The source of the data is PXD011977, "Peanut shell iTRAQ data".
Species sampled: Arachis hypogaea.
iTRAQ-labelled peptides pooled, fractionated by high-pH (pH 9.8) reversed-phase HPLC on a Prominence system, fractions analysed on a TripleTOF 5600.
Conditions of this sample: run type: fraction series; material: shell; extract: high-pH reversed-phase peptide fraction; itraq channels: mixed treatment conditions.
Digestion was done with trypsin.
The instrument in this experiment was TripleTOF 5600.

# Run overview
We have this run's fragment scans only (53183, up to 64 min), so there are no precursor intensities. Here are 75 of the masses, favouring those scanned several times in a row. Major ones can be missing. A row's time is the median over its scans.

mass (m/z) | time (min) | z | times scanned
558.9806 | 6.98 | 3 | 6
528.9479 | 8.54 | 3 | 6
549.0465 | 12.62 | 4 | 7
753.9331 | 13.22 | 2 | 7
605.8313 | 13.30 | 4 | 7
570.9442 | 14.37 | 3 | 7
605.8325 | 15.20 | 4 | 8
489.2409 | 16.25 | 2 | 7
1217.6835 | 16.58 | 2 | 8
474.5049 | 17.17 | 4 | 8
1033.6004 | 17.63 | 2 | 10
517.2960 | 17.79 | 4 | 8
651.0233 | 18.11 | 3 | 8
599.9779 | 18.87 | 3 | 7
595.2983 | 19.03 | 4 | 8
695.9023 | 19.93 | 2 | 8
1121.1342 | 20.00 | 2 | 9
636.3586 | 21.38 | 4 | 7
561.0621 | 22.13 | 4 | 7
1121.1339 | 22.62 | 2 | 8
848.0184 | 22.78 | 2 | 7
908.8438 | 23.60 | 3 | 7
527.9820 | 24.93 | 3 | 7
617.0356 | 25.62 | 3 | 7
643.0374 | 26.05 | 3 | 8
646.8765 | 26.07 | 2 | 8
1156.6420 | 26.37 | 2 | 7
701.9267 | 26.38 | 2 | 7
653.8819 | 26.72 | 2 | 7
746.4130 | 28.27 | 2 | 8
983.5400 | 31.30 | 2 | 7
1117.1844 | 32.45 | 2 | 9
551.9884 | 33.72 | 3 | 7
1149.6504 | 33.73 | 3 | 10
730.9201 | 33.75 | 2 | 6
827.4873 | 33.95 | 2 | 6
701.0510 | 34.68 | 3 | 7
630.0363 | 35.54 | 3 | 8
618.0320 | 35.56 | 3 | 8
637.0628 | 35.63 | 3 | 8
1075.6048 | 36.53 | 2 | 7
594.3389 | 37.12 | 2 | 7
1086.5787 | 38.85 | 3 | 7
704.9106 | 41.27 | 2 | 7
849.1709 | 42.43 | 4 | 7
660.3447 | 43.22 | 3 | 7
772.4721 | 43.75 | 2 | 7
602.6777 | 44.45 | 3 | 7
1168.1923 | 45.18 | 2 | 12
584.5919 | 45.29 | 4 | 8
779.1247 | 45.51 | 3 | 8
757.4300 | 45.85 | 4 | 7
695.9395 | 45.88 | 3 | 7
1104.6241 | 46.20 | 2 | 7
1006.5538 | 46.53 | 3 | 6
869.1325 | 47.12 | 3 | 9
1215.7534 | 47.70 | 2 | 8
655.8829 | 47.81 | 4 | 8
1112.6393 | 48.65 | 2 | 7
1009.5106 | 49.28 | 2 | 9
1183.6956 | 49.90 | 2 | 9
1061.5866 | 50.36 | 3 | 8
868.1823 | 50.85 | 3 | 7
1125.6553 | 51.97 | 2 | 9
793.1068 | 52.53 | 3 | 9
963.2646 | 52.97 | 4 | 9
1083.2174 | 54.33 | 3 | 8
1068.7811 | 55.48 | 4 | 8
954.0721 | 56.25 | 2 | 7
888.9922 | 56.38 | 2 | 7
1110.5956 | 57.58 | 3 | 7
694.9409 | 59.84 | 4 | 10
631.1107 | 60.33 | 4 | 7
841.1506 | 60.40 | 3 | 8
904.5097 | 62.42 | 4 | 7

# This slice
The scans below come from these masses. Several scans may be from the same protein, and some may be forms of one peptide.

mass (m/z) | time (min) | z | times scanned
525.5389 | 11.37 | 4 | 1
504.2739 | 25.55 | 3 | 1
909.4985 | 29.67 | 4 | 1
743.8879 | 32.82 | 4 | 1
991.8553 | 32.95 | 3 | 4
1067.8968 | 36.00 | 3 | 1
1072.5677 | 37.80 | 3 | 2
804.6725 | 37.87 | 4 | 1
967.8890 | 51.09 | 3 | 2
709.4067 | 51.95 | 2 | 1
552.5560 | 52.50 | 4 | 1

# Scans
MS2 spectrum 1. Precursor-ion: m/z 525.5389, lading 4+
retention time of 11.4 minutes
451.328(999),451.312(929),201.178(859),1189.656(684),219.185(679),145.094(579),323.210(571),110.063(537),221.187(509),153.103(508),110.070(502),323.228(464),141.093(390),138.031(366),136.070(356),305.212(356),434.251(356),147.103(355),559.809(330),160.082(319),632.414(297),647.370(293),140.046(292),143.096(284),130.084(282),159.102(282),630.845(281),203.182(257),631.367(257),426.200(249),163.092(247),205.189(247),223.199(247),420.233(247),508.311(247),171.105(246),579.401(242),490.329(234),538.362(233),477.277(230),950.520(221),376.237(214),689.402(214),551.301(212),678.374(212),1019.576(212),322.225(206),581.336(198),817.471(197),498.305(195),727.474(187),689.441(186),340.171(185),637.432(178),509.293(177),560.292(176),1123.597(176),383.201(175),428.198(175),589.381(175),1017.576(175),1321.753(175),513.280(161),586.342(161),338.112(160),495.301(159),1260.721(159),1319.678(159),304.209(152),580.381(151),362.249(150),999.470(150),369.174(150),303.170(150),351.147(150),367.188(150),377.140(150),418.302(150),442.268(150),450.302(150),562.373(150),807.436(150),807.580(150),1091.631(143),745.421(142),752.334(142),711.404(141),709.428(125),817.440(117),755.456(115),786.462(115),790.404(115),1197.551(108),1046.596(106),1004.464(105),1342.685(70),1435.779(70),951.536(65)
Sequence: (+304.21)-LRDQAETAAMEQK(+304.21) (90%)
From: Myosin-12 (Ahy_B08g091043, A0A444Y178)
Peaks accounted for: 451.31: y1, 420.23: y4^2+, 418.30: b1, 817.47: b4, 1017.58: b6, 509.29: b6^2+, 559.81: b7^2+, 1189.66: b8, 630.85: b9^2+, 551.30: b7-NH3^2+, 305.21: cleaved tag

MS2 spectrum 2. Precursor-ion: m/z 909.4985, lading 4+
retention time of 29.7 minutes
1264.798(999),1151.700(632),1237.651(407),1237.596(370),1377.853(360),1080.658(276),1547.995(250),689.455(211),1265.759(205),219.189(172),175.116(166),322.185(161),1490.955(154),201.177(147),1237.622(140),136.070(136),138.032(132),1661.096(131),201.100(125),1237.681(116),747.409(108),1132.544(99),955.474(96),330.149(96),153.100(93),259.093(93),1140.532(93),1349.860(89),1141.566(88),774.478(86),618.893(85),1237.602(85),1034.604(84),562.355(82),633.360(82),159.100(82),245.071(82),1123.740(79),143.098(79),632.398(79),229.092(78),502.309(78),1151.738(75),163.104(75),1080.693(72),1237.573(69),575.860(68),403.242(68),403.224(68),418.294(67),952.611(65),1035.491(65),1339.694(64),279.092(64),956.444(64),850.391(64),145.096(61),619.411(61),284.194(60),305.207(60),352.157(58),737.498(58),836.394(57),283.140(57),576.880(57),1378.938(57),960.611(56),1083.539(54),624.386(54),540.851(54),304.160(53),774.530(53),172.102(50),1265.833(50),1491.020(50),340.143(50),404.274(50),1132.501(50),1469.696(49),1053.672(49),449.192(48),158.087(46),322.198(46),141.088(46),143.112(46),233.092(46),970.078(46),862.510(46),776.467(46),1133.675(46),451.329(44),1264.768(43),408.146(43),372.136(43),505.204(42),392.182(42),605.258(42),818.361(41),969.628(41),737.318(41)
Sequence: (+304.21)-K(+304.21)TNQALIIGIYDELMTP(+15.99)GQC(+57.02)NMIVER at M+3 (40%); or (+304.21)-K(+304.21)TNQALIIGIYDELM(+15.99)TPGQC(+57.02)NMIVER at M+3 (30%); or (+304.21)-K(+304.21)TNQALIIGIYDELMTPGQC(+57.02)NM(+15.99)IVER at M+3 (25%)
The doubt is over which residue is modified.
From: Profilin (Ahy_A08g040860, A0A444YVA5)
Peaks accounted for under the best match: 175.12: y1, 304.16: y2, 403.22: y3, 737.50: b1, 952.61: b3, 1080.66: b4, 1151.70: b5, 1264.80: b6, 1377.85: b7, 1490.96: b8, 1548.00: b9, 774.48: b9^2+, 970.08: b12^2+, 1034.60: b13^2+, 1133.68: b5-H2O, 624.39: b6-NH3^2+, 284.19: internal IIG, 392.18: internal IYD

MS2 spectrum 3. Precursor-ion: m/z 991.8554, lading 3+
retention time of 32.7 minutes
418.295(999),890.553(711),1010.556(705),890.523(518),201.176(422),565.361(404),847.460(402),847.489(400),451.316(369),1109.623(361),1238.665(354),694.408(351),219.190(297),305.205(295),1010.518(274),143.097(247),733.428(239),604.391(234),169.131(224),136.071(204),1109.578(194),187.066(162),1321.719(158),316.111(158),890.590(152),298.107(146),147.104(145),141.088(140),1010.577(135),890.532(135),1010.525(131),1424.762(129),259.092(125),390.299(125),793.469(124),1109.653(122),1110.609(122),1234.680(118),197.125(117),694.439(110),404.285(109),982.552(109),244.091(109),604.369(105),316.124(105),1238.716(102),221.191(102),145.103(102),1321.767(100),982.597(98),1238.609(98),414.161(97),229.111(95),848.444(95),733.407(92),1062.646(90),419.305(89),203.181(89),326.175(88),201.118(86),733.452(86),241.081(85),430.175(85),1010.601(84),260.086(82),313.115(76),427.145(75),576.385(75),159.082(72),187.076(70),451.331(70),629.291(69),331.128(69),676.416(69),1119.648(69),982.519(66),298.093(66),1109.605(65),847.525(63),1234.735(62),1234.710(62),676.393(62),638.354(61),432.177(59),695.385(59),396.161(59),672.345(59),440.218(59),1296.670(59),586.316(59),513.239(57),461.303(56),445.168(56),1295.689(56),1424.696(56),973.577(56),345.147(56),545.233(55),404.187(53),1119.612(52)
Sequence: (+304.21)-IWENYVEGEEVSN(+0.98)GATPVENK(+304.21) (50%); or (+304.21)-IWENYVEGEEVSNGATPVENK(+304.21) at M+1 (40%)
A deamidated peptide is hard to tell from a heavier isotope of the unmodified one.
From: Ribonuclease (Ahy_B08g089080, A0A444XWM2)
Peaks accounted for under the best match: 451.32: y1, 565.36: y2, 694.41: y3, 793.47: y4, 890.52: y5, 1119.65: y8, 1234.68: y9, 418.30: b1, 604.37: b2, 733.43: b3, 847.46: b4, 1010.53: b5, 1109.61: b6, 1424.70: b9, 676.39: y3-H2O, 973.58: y6-H2O, 390.30: a1, 576.39: a2, 244.09: internal N(+0.98)GA, 260.09: internal SN(+0.98)G, 316.11: internal EGE, 430.18: internal WEN

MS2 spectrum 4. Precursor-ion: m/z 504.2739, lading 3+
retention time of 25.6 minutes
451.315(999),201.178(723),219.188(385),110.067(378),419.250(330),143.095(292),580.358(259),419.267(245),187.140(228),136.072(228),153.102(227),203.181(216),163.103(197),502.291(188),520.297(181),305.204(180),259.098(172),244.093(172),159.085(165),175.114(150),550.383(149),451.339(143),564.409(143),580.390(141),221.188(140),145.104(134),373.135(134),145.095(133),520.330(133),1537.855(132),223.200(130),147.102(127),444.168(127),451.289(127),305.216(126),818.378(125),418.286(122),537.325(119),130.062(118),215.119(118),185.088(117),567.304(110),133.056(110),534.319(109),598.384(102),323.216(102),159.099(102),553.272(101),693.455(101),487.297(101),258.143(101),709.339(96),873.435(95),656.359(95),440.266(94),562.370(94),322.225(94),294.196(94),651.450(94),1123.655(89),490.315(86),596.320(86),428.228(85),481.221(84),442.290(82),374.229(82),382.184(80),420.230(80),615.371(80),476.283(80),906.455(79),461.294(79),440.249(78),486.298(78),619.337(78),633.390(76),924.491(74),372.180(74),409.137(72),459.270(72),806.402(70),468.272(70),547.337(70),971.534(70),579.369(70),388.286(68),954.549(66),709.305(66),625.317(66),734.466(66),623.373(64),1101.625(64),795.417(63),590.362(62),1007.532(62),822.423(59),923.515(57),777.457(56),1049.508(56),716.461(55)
Sequence: DQEAINFLEK(+304.21) (99%)
From: Proteasome subunit alpha type (Ahy_A01g004655, A0A445ANY1)
Peaks accounted for: 451.32: y1, 580.36: y2, 693.46: y3, 954.55: y5, 534.32: y6^2+, 244.09: b2, 373.14: b3, 444.17: b4, 818.38: b7

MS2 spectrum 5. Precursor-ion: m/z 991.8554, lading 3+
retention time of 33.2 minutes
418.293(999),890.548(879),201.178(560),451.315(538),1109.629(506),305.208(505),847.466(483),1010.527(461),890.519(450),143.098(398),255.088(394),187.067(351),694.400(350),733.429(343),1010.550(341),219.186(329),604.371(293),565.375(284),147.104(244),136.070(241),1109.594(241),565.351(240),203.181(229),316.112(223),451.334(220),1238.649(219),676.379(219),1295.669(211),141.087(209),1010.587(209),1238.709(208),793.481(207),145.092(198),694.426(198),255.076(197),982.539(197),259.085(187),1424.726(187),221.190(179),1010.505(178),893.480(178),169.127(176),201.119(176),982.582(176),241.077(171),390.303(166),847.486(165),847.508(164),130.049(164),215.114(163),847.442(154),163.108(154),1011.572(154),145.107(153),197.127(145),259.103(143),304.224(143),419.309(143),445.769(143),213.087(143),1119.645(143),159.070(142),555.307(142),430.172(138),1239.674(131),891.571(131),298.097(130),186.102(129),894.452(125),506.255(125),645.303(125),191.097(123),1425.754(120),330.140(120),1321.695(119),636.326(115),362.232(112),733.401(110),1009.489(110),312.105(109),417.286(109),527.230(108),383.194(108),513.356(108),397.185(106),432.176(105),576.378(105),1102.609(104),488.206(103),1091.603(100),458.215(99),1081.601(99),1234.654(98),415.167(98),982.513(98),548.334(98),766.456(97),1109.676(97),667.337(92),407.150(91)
Sequence: (+304.21)-IWENYVEGEEVSN(+0.98)GATPVENK(+304.21) (98%)
From: Ribonuclease (Ahy_B08g089080, A0A444XWM2)
Peaks accounted for: 451.32: y1, 565.35: y2, 694.40: y3, 793.48: y4, 890.52: y5, 445.77: y5^2+, 1119.65: y8, 1234.65: y9, 1321.70: y10, 418.29: b1, 604.37: b2, 733.43: b3, 847.47: b4, 1010.53: b5, 1109.59: b6, 1238.65: b7, 1295.67: b8, 1424.73: b9, 548.33: y2-NH3, 1102.61: y8-NH3, 1091.60: b6-H2O, 390.30: a1, 576.38: a2, 982.54: a5, 1081.60: a6, 430.17: internal WEN

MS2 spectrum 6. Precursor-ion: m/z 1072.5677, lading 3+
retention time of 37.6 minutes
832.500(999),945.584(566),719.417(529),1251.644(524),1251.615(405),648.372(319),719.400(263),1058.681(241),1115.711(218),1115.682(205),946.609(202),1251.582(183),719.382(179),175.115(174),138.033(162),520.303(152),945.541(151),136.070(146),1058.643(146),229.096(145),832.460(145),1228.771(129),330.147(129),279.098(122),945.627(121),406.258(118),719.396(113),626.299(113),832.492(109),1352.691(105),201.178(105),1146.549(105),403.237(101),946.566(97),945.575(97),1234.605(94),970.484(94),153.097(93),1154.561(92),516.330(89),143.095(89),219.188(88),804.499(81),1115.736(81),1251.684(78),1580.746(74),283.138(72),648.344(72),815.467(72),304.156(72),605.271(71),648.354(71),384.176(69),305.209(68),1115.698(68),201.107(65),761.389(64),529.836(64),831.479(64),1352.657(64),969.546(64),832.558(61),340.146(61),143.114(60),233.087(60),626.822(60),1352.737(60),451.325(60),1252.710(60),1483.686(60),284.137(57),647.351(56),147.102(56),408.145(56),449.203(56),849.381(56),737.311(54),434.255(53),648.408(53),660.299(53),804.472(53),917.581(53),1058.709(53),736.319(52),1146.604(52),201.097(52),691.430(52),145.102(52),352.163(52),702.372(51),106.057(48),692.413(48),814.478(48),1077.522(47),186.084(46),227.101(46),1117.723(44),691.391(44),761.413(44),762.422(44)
Sequence: (+304.21)-TNQALIIGIYDELM(+15.99)TPGQC(+57.02)NM(+15.99)IVER (70%); or (+304.21)-TNQALIIGIYDELM(+15.99)TP(+15.99)GQC(+57.02)NMIVER (20%)
The doubt is over which residue is modified.
From: Profilin (Ahy_A08g040860, A0A444YVA5)
Peaks accounted for under the best match: 304.16: y2, 403.24: y3, 1580.75: y13, 406.26: b1, 520.30: b2, 648.35: b3, 719.40: b4, 832.49: b5, 945.58: b6, 1058.64: b7, 1115.68: b8, 1228.77: b9, 702.37: b4-NH3, 814.48: b5-H2O, 815.47: b5-NH3, 917.58: a6

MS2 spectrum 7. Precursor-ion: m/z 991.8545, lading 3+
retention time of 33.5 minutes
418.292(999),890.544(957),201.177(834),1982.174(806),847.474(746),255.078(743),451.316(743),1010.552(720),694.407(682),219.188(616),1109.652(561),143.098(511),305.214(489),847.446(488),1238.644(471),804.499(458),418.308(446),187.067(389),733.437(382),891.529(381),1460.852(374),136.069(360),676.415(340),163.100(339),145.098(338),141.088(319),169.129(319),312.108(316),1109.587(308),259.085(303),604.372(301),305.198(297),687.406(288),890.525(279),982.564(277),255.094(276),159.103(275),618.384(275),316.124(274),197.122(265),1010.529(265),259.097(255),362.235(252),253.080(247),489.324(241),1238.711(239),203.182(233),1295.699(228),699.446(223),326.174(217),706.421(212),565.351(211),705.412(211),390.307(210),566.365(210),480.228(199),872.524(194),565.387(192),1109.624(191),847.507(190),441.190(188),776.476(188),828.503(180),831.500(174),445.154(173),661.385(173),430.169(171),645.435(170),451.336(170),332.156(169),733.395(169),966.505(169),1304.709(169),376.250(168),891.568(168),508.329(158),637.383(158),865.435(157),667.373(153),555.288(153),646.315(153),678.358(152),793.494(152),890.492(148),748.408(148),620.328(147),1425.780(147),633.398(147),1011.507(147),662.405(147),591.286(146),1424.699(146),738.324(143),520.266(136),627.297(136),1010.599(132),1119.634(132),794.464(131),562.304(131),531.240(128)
Same precursor as scan 5 and at about the same time. Recurring here: that scan's b6, b7, b9, y1, y2, y3, y5 and y8.
Sequence: (+304.21)-IWENYVEGEEVSN(+0.98)GATPVENK(+304.21) (50%); or (+304.21)-IWENYVEGEEVSNGATPVENK(+304.21) at M+1 (40%)
A deamidated peptide is hard to tell from a heavier isotope of the unmodified one.
From: Ribonuclease (Ahy_B08g089080, A0A444XWM2)
Peaks accounted for under the best match: 451.32: y1, 565.35: y2, 694.41: y3, 890.53: y5, 1119.63: y8, 418.29: b1, 604.37: b2, 847.47: b4, 1010.53: b5, 1109.59: b6, 1238.64: b7, 1424.70: b9, 872.52: y5-H2O, 390.31: a1, 705.41: a3, 326.17: internal PVE, 430.17: internal WEN, 445.15: internal EGEE, 305.21: cleaved tag

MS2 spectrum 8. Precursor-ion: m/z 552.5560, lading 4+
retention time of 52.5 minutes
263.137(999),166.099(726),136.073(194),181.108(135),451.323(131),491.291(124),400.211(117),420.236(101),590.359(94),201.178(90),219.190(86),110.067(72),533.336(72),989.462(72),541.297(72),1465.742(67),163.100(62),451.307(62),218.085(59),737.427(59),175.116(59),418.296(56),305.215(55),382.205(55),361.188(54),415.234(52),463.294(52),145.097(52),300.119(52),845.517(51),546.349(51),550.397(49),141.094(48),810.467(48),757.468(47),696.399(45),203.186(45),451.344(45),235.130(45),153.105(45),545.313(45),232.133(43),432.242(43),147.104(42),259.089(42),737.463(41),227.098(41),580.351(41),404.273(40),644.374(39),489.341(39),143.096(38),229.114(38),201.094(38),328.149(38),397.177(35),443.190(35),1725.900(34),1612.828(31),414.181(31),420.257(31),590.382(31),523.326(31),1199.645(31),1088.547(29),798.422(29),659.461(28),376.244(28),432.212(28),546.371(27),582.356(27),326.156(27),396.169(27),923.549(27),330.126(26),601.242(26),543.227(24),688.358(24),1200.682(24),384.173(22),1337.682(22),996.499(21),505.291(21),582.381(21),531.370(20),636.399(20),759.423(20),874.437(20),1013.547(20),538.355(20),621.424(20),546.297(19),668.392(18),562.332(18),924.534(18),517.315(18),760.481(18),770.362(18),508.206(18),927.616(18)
Sequence: no peptide assigned

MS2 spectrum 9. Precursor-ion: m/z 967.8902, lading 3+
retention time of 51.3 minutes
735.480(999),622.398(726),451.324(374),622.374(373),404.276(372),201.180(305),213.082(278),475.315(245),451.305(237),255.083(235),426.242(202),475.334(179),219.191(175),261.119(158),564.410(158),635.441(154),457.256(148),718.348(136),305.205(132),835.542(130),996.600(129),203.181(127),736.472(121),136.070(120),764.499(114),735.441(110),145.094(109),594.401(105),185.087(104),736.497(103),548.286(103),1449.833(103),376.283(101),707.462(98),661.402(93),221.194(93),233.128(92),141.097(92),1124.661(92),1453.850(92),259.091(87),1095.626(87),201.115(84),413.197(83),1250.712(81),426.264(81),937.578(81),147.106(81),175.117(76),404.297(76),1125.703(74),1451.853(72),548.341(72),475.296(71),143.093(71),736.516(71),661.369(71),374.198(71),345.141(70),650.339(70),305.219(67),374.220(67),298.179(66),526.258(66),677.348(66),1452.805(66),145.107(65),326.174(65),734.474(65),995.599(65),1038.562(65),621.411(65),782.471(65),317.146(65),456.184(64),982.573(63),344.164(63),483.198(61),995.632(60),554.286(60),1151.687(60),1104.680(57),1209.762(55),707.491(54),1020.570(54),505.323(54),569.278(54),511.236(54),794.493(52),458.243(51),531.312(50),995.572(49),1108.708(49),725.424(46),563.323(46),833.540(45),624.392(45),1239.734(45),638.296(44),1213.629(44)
Sequence: (+304.21)-VAFIPYITAGDPDLSTTAEALK(+304.21) (90%)
From: Uncharacterized protein (Ahy_B06g079924, A0A444YGL9)
Peaks accounted for: 451.32: y1, 564.41: y2, 635.44: y3, 764.50: y4, 835.54: y5, 1124.66: y8, 1449.83: y11, 725.42: y11^2+, 404.28: b1, 475.32: b2, 622.40: b3, 735.48: b4, 995.60: b6, 1452.81: b11, 376.28: a1, 594.40: a3, 326.17: internal PDL, 305.22: cleaved tag

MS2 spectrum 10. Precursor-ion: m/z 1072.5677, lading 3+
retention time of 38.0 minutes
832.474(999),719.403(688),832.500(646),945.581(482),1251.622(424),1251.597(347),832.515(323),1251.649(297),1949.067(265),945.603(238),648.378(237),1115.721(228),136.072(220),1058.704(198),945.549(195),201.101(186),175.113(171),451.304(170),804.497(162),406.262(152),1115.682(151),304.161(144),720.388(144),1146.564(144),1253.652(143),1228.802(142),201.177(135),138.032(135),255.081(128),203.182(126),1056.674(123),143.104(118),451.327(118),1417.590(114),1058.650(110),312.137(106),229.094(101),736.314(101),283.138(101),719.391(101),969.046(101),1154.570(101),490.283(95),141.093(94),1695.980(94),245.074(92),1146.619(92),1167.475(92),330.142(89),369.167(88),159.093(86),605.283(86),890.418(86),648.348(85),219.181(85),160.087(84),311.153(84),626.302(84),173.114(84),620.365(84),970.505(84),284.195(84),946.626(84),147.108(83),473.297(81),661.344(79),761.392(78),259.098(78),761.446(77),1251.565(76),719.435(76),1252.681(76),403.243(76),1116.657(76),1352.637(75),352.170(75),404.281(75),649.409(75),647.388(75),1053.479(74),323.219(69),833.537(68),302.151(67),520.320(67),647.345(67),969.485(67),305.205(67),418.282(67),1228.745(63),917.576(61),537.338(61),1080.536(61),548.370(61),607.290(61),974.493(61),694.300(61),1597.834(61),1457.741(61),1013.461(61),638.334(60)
Sequence: (+304.21)-TNQALIIGIYDELM(+15.99)TPGQC(+57.02)NM(+15.99)IVER (65%); or (+304.21)-TNQALIIGIYDELM(+15.99)TP(+15.99)GQC(+57.02)NMIVER (25%)
The doubt is over which residue is modified.
From: Profilin (Ahy_A08g040860, A0A444YVA5)
Peaks accounted for under the best match: 304.16: y2, 406.26: b1, 719.40: b4, 832.47: b5, 945.58: b6, 1058.65: b7, 1115.68: b8, 1228.75: b9, 620.37: a3, 917.58: a6, 284.20: internal IIG

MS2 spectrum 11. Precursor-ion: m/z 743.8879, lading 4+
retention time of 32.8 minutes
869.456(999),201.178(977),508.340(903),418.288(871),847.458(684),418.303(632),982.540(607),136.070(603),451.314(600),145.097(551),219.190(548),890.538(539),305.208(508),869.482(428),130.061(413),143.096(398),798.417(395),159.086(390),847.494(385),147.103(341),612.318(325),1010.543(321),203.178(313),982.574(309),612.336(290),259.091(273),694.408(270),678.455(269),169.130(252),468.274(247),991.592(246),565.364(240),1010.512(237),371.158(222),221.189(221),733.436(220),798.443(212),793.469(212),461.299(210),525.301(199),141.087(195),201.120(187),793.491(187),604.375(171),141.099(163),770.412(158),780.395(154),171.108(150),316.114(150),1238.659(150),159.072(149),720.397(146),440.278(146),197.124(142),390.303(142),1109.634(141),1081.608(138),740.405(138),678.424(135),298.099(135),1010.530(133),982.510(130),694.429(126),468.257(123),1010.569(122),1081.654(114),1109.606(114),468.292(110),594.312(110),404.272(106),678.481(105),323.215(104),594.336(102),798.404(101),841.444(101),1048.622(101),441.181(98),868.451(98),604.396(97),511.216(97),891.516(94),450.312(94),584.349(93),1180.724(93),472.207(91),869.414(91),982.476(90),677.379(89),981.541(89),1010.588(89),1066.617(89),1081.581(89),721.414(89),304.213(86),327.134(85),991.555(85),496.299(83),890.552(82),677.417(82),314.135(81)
Relative to scan 5, the neutral mass is about 1.02 Da lighter. Shared peaks include that scan's b5, b6, b7, y1, y2, y3, y4 and y5.
Sequence: (+304.21)-IWENYVEGEEVSNGATPVENK(+304.21) (99%)
From: Ribonuclease (Ahy_B08g089080, A0A444XWM2)
Peaks accounted for: 451.31: y1, 565.36: y2, 694.41: y3, 793.47: y4, 890.54: y5, 991.56: y6, 496.30: y6^2+, 418.30: b1, 604.38: b2, 733.44: b3, 847.46: b4, 1010.53: b5, 1109.61: b6, 1238.66: b7, 677.38: y3-NH3, 390.30: a1, 982.54: a5, 1081.61: a6

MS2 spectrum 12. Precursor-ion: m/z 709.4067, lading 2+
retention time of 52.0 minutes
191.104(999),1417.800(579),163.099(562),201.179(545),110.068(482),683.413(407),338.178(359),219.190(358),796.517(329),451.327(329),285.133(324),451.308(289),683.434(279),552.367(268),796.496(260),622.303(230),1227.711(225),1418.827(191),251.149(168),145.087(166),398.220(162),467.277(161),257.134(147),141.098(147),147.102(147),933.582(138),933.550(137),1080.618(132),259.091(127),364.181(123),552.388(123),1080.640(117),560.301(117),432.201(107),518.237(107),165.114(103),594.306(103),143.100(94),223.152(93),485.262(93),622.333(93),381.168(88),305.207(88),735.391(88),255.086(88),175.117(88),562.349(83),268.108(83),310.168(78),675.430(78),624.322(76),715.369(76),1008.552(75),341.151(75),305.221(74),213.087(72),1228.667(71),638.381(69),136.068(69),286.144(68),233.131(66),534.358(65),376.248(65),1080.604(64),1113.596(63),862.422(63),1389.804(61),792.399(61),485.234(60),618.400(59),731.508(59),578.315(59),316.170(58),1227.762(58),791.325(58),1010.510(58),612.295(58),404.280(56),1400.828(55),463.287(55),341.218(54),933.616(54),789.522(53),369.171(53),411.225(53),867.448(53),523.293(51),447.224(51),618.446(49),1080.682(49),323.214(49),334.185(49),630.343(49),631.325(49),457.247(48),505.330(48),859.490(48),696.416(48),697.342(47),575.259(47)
Sequence: not identified

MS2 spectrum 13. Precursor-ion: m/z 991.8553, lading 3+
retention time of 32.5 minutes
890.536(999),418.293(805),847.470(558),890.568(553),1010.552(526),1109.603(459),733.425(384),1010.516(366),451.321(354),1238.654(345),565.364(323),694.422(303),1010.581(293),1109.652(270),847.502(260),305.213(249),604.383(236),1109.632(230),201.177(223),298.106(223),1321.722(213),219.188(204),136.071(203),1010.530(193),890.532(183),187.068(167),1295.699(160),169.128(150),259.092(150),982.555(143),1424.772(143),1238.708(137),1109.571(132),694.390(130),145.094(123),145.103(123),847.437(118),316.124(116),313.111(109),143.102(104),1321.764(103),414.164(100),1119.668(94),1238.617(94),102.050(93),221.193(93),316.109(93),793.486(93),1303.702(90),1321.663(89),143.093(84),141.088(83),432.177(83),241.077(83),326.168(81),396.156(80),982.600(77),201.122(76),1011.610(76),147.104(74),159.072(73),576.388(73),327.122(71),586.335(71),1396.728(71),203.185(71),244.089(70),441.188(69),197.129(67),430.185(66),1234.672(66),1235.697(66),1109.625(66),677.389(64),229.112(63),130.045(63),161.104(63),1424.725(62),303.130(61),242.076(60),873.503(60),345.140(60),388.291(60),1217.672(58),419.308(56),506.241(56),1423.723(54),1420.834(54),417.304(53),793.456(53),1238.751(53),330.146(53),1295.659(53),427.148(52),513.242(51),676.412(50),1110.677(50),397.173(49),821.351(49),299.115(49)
The same precursor as scan 5. Recurring here: scan 5's b8, b9, y1, y2, y4, y5, y9 and y10.
Sequence: (+304.21)-IWENYVEGEEVSN(+0.98)GATPVENK(+304.21) (80%); or (+304.21)-IWENYVEGEEVSNGATPVENK(+304.21) at M+1 (10%)
A deamidated peptide is hard to tell from a heavier isotope of the unmodified one.
From: Ribonuclease (Ahy_B08g089080, A0A444XWM2)
Peaks accounted for under the best match: 451.32: y1, 565.36: y2, 694.42: y3, 793.49: y4, 890.53: y5, 1234.67: y9, 1321.72: y10, 418.29: b1, 604.38: b2, 733.43: b3, 847.47: b4, 1010.53: b5, 1109.60: b6, 1238.65: b7, 1295.66: b8, 1424.73: b9, 677.39: y3-NH3, 873.50: y5-NH3, 1303.70: y10-H2O, 576.39: a2, 345.14: internal N(+0.98)GAT, 305.21: cleaved tag

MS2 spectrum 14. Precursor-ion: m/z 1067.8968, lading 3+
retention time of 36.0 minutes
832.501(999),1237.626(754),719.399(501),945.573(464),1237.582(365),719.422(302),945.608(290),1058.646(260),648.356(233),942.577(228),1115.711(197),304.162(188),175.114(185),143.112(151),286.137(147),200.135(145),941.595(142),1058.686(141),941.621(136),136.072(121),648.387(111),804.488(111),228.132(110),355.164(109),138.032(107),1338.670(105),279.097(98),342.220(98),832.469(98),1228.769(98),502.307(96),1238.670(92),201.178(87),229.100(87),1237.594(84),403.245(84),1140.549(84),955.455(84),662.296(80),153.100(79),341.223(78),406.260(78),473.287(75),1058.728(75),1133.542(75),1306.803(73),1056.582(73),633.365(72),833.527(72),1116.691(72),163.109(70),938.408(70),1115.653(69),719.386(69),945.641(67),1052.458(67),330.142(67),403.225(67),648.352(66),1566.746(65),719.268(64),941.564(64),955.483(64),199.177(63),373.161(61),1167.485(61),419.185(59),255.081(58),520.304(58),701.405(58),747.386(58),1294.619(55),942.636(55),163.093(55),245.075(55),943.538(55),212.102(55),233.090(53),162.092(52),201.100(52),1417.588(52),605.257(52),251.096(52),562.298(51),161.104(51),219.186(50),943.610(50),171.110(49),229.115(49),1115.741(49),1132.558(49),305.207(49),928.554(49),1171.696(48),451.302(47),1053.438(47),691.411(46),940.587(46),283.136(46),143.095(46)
Sequence: (+304.21)-TNQALIIGIYDELM(+15.99)TPGQC(+57.02)NMIVER at M+2 (35%); or (+304.21)-TNQALIIGIYDELMTP(+15.99)GQC(+57.02)NMIVER at M+2 (30%); or (+304.21)-TNQALIIGIYDELMTPGQC(+57.02)NM(+15.99)IVER at M+2 (20%); or anything else (15%)
The doubt is over which residue is modified.
From: Profilin (Ahy_A08g040860, A0A444YVA5)
Peaks accounted for under the best match: 304.16: y2, 403.23: y3, 406.26: b1, 520.30: b2, 648.36: b3, 719.40: b4, 832.47: b5, 945.57: b6, 1058.65: b7, 1115.65: b8, 1228.77: b9, 928.55: b6-NH3, 804.49: a5

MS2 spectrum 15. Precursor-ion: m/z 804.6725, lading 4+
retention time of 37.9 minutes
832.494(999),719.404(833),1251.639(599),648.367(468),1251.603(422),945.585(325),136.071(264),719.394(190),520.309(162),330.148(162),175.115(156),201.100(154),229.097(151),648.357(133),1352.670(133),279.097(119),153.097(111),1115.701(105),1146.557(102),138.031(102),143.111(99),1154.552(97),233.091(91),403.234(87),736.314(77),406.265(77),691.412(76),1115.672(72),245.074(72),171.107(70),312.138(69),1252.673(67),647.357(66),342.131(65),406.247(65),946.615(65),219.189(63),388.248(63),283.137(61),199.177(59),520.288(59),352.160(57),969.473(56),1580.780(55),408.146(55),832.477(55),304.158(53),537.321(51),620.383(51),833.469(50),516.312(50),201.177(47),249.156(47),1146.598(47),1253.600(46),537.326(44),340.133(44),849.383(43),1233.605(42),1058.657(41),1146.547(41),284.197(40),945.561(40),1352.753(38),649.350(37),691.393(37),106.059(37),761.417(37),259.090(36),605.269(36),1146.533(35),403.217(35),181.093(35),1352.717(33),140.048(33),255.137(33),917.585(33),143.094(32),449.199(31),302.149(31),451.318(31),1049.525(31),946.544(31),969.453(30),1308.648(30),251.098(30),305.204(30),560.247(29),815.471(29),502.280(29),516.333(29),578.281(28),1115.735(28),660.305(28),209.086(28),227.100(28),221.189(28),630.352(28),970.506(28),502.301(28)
Sequence: (+304.21)-TNQALIIGIYDELM(+15.99)TPGQC(+57.02)NM(+15.99)IVER (75%); or (+304.21)-TNQALIIGIYDELM(+15.99)TP(+15.99)GQC(+57.02)NMIVER (10%)
The doubt is over which residue is modified.
From: Profilin (Ahy_A08g040860, A0A444YVA5)
Peaks accounted for under the best match: 304.16: y2, 403.23: y3, 516.31: y4, 406.27: b1, 520.31: b2, 648.36: b3, 719.40: b4, 832.48: b5, 945.56: b6, 1058.66: b7, 1115.67: b8, 502.30: b2-H2O, 630.35: b3-H2O, 815.47: b5-NH3

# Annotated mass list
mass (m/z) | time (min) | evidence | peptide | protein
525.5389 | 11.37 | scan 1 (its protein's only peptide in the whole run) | (+304.21)-LRDQAETAAMEQK(+304.21) | Myosin-12 (A0A444Y178) (rests on one peptide)
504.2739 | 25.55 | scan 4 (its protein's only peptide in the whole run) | DQEAINFLEK(+304.21) | Proteasome subunit alpha type (A0A445ANY1) (rests on one peptide)
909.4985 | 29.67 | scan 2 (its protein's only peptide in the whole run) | (+304.21)-K(+304.21)TNQALIIGIYDELMTP(+15.99)GQC(+57.02)NMIVER at M+3 (site uncertain) | Profilin (A0A444YVA5) (rests on one peptide)
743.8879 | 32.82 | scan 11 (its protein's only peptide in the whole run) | (+304.21)-IWENYVEGEEVSNGATPVENK(+304.21) | Ribonuclease (A0A444XWM2) (rests on one peptide)
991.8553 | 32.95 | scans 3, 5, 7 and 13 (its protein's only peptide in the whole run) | (+304.21)-IWENYVEGEEVSN(+0.98)GATPVENK(+304.21) | Ribonuclease (A0A444XWM2) (rests on one peptide)
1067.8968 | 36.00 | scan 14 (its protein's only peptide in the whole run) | (+304.21)-TNQALIIGIYDELM(+15.99)TPGQC(+57.02)NMIVER at M+2 (site uncertain) | Profilin (A0A444YVA5) (rests on one peptide)
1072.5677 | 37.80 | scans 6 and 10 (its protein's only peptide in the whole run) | (+304.21)-TNQALIIGIYDELM(+15.99)TPGQC(+57.02)NM(+15.99)IVER (site uncertain) | Profilin (A0A444YVA5) (rests on one peptide)
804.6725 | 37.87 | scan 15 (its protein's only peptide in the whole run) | (+304.21)-TNQALIIGIYDELM(+15.99)TPGQC(+57.02)NM(+15.99)IVER (site uncertain) | Profilin (A0A444YVA5) (rests on one peptide)
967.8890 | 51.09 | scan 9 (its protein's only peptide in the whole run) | (+304.21)-VAFIPYITAGDPDLSTTAEALK(+304.21) | Uncharacterized protein (A0A444YGL9) (rests on one peptide)
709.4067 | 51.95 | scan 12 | unassigned | -
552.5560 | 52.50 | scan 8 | unassigned | -

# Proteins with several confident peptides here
- Scans 2, 6, 10, 14 and 15: 2 peptides of Profilin (Ahy_A08g040860, A0A444YVA5). These scans cover residues 24-49 of its 59 residues.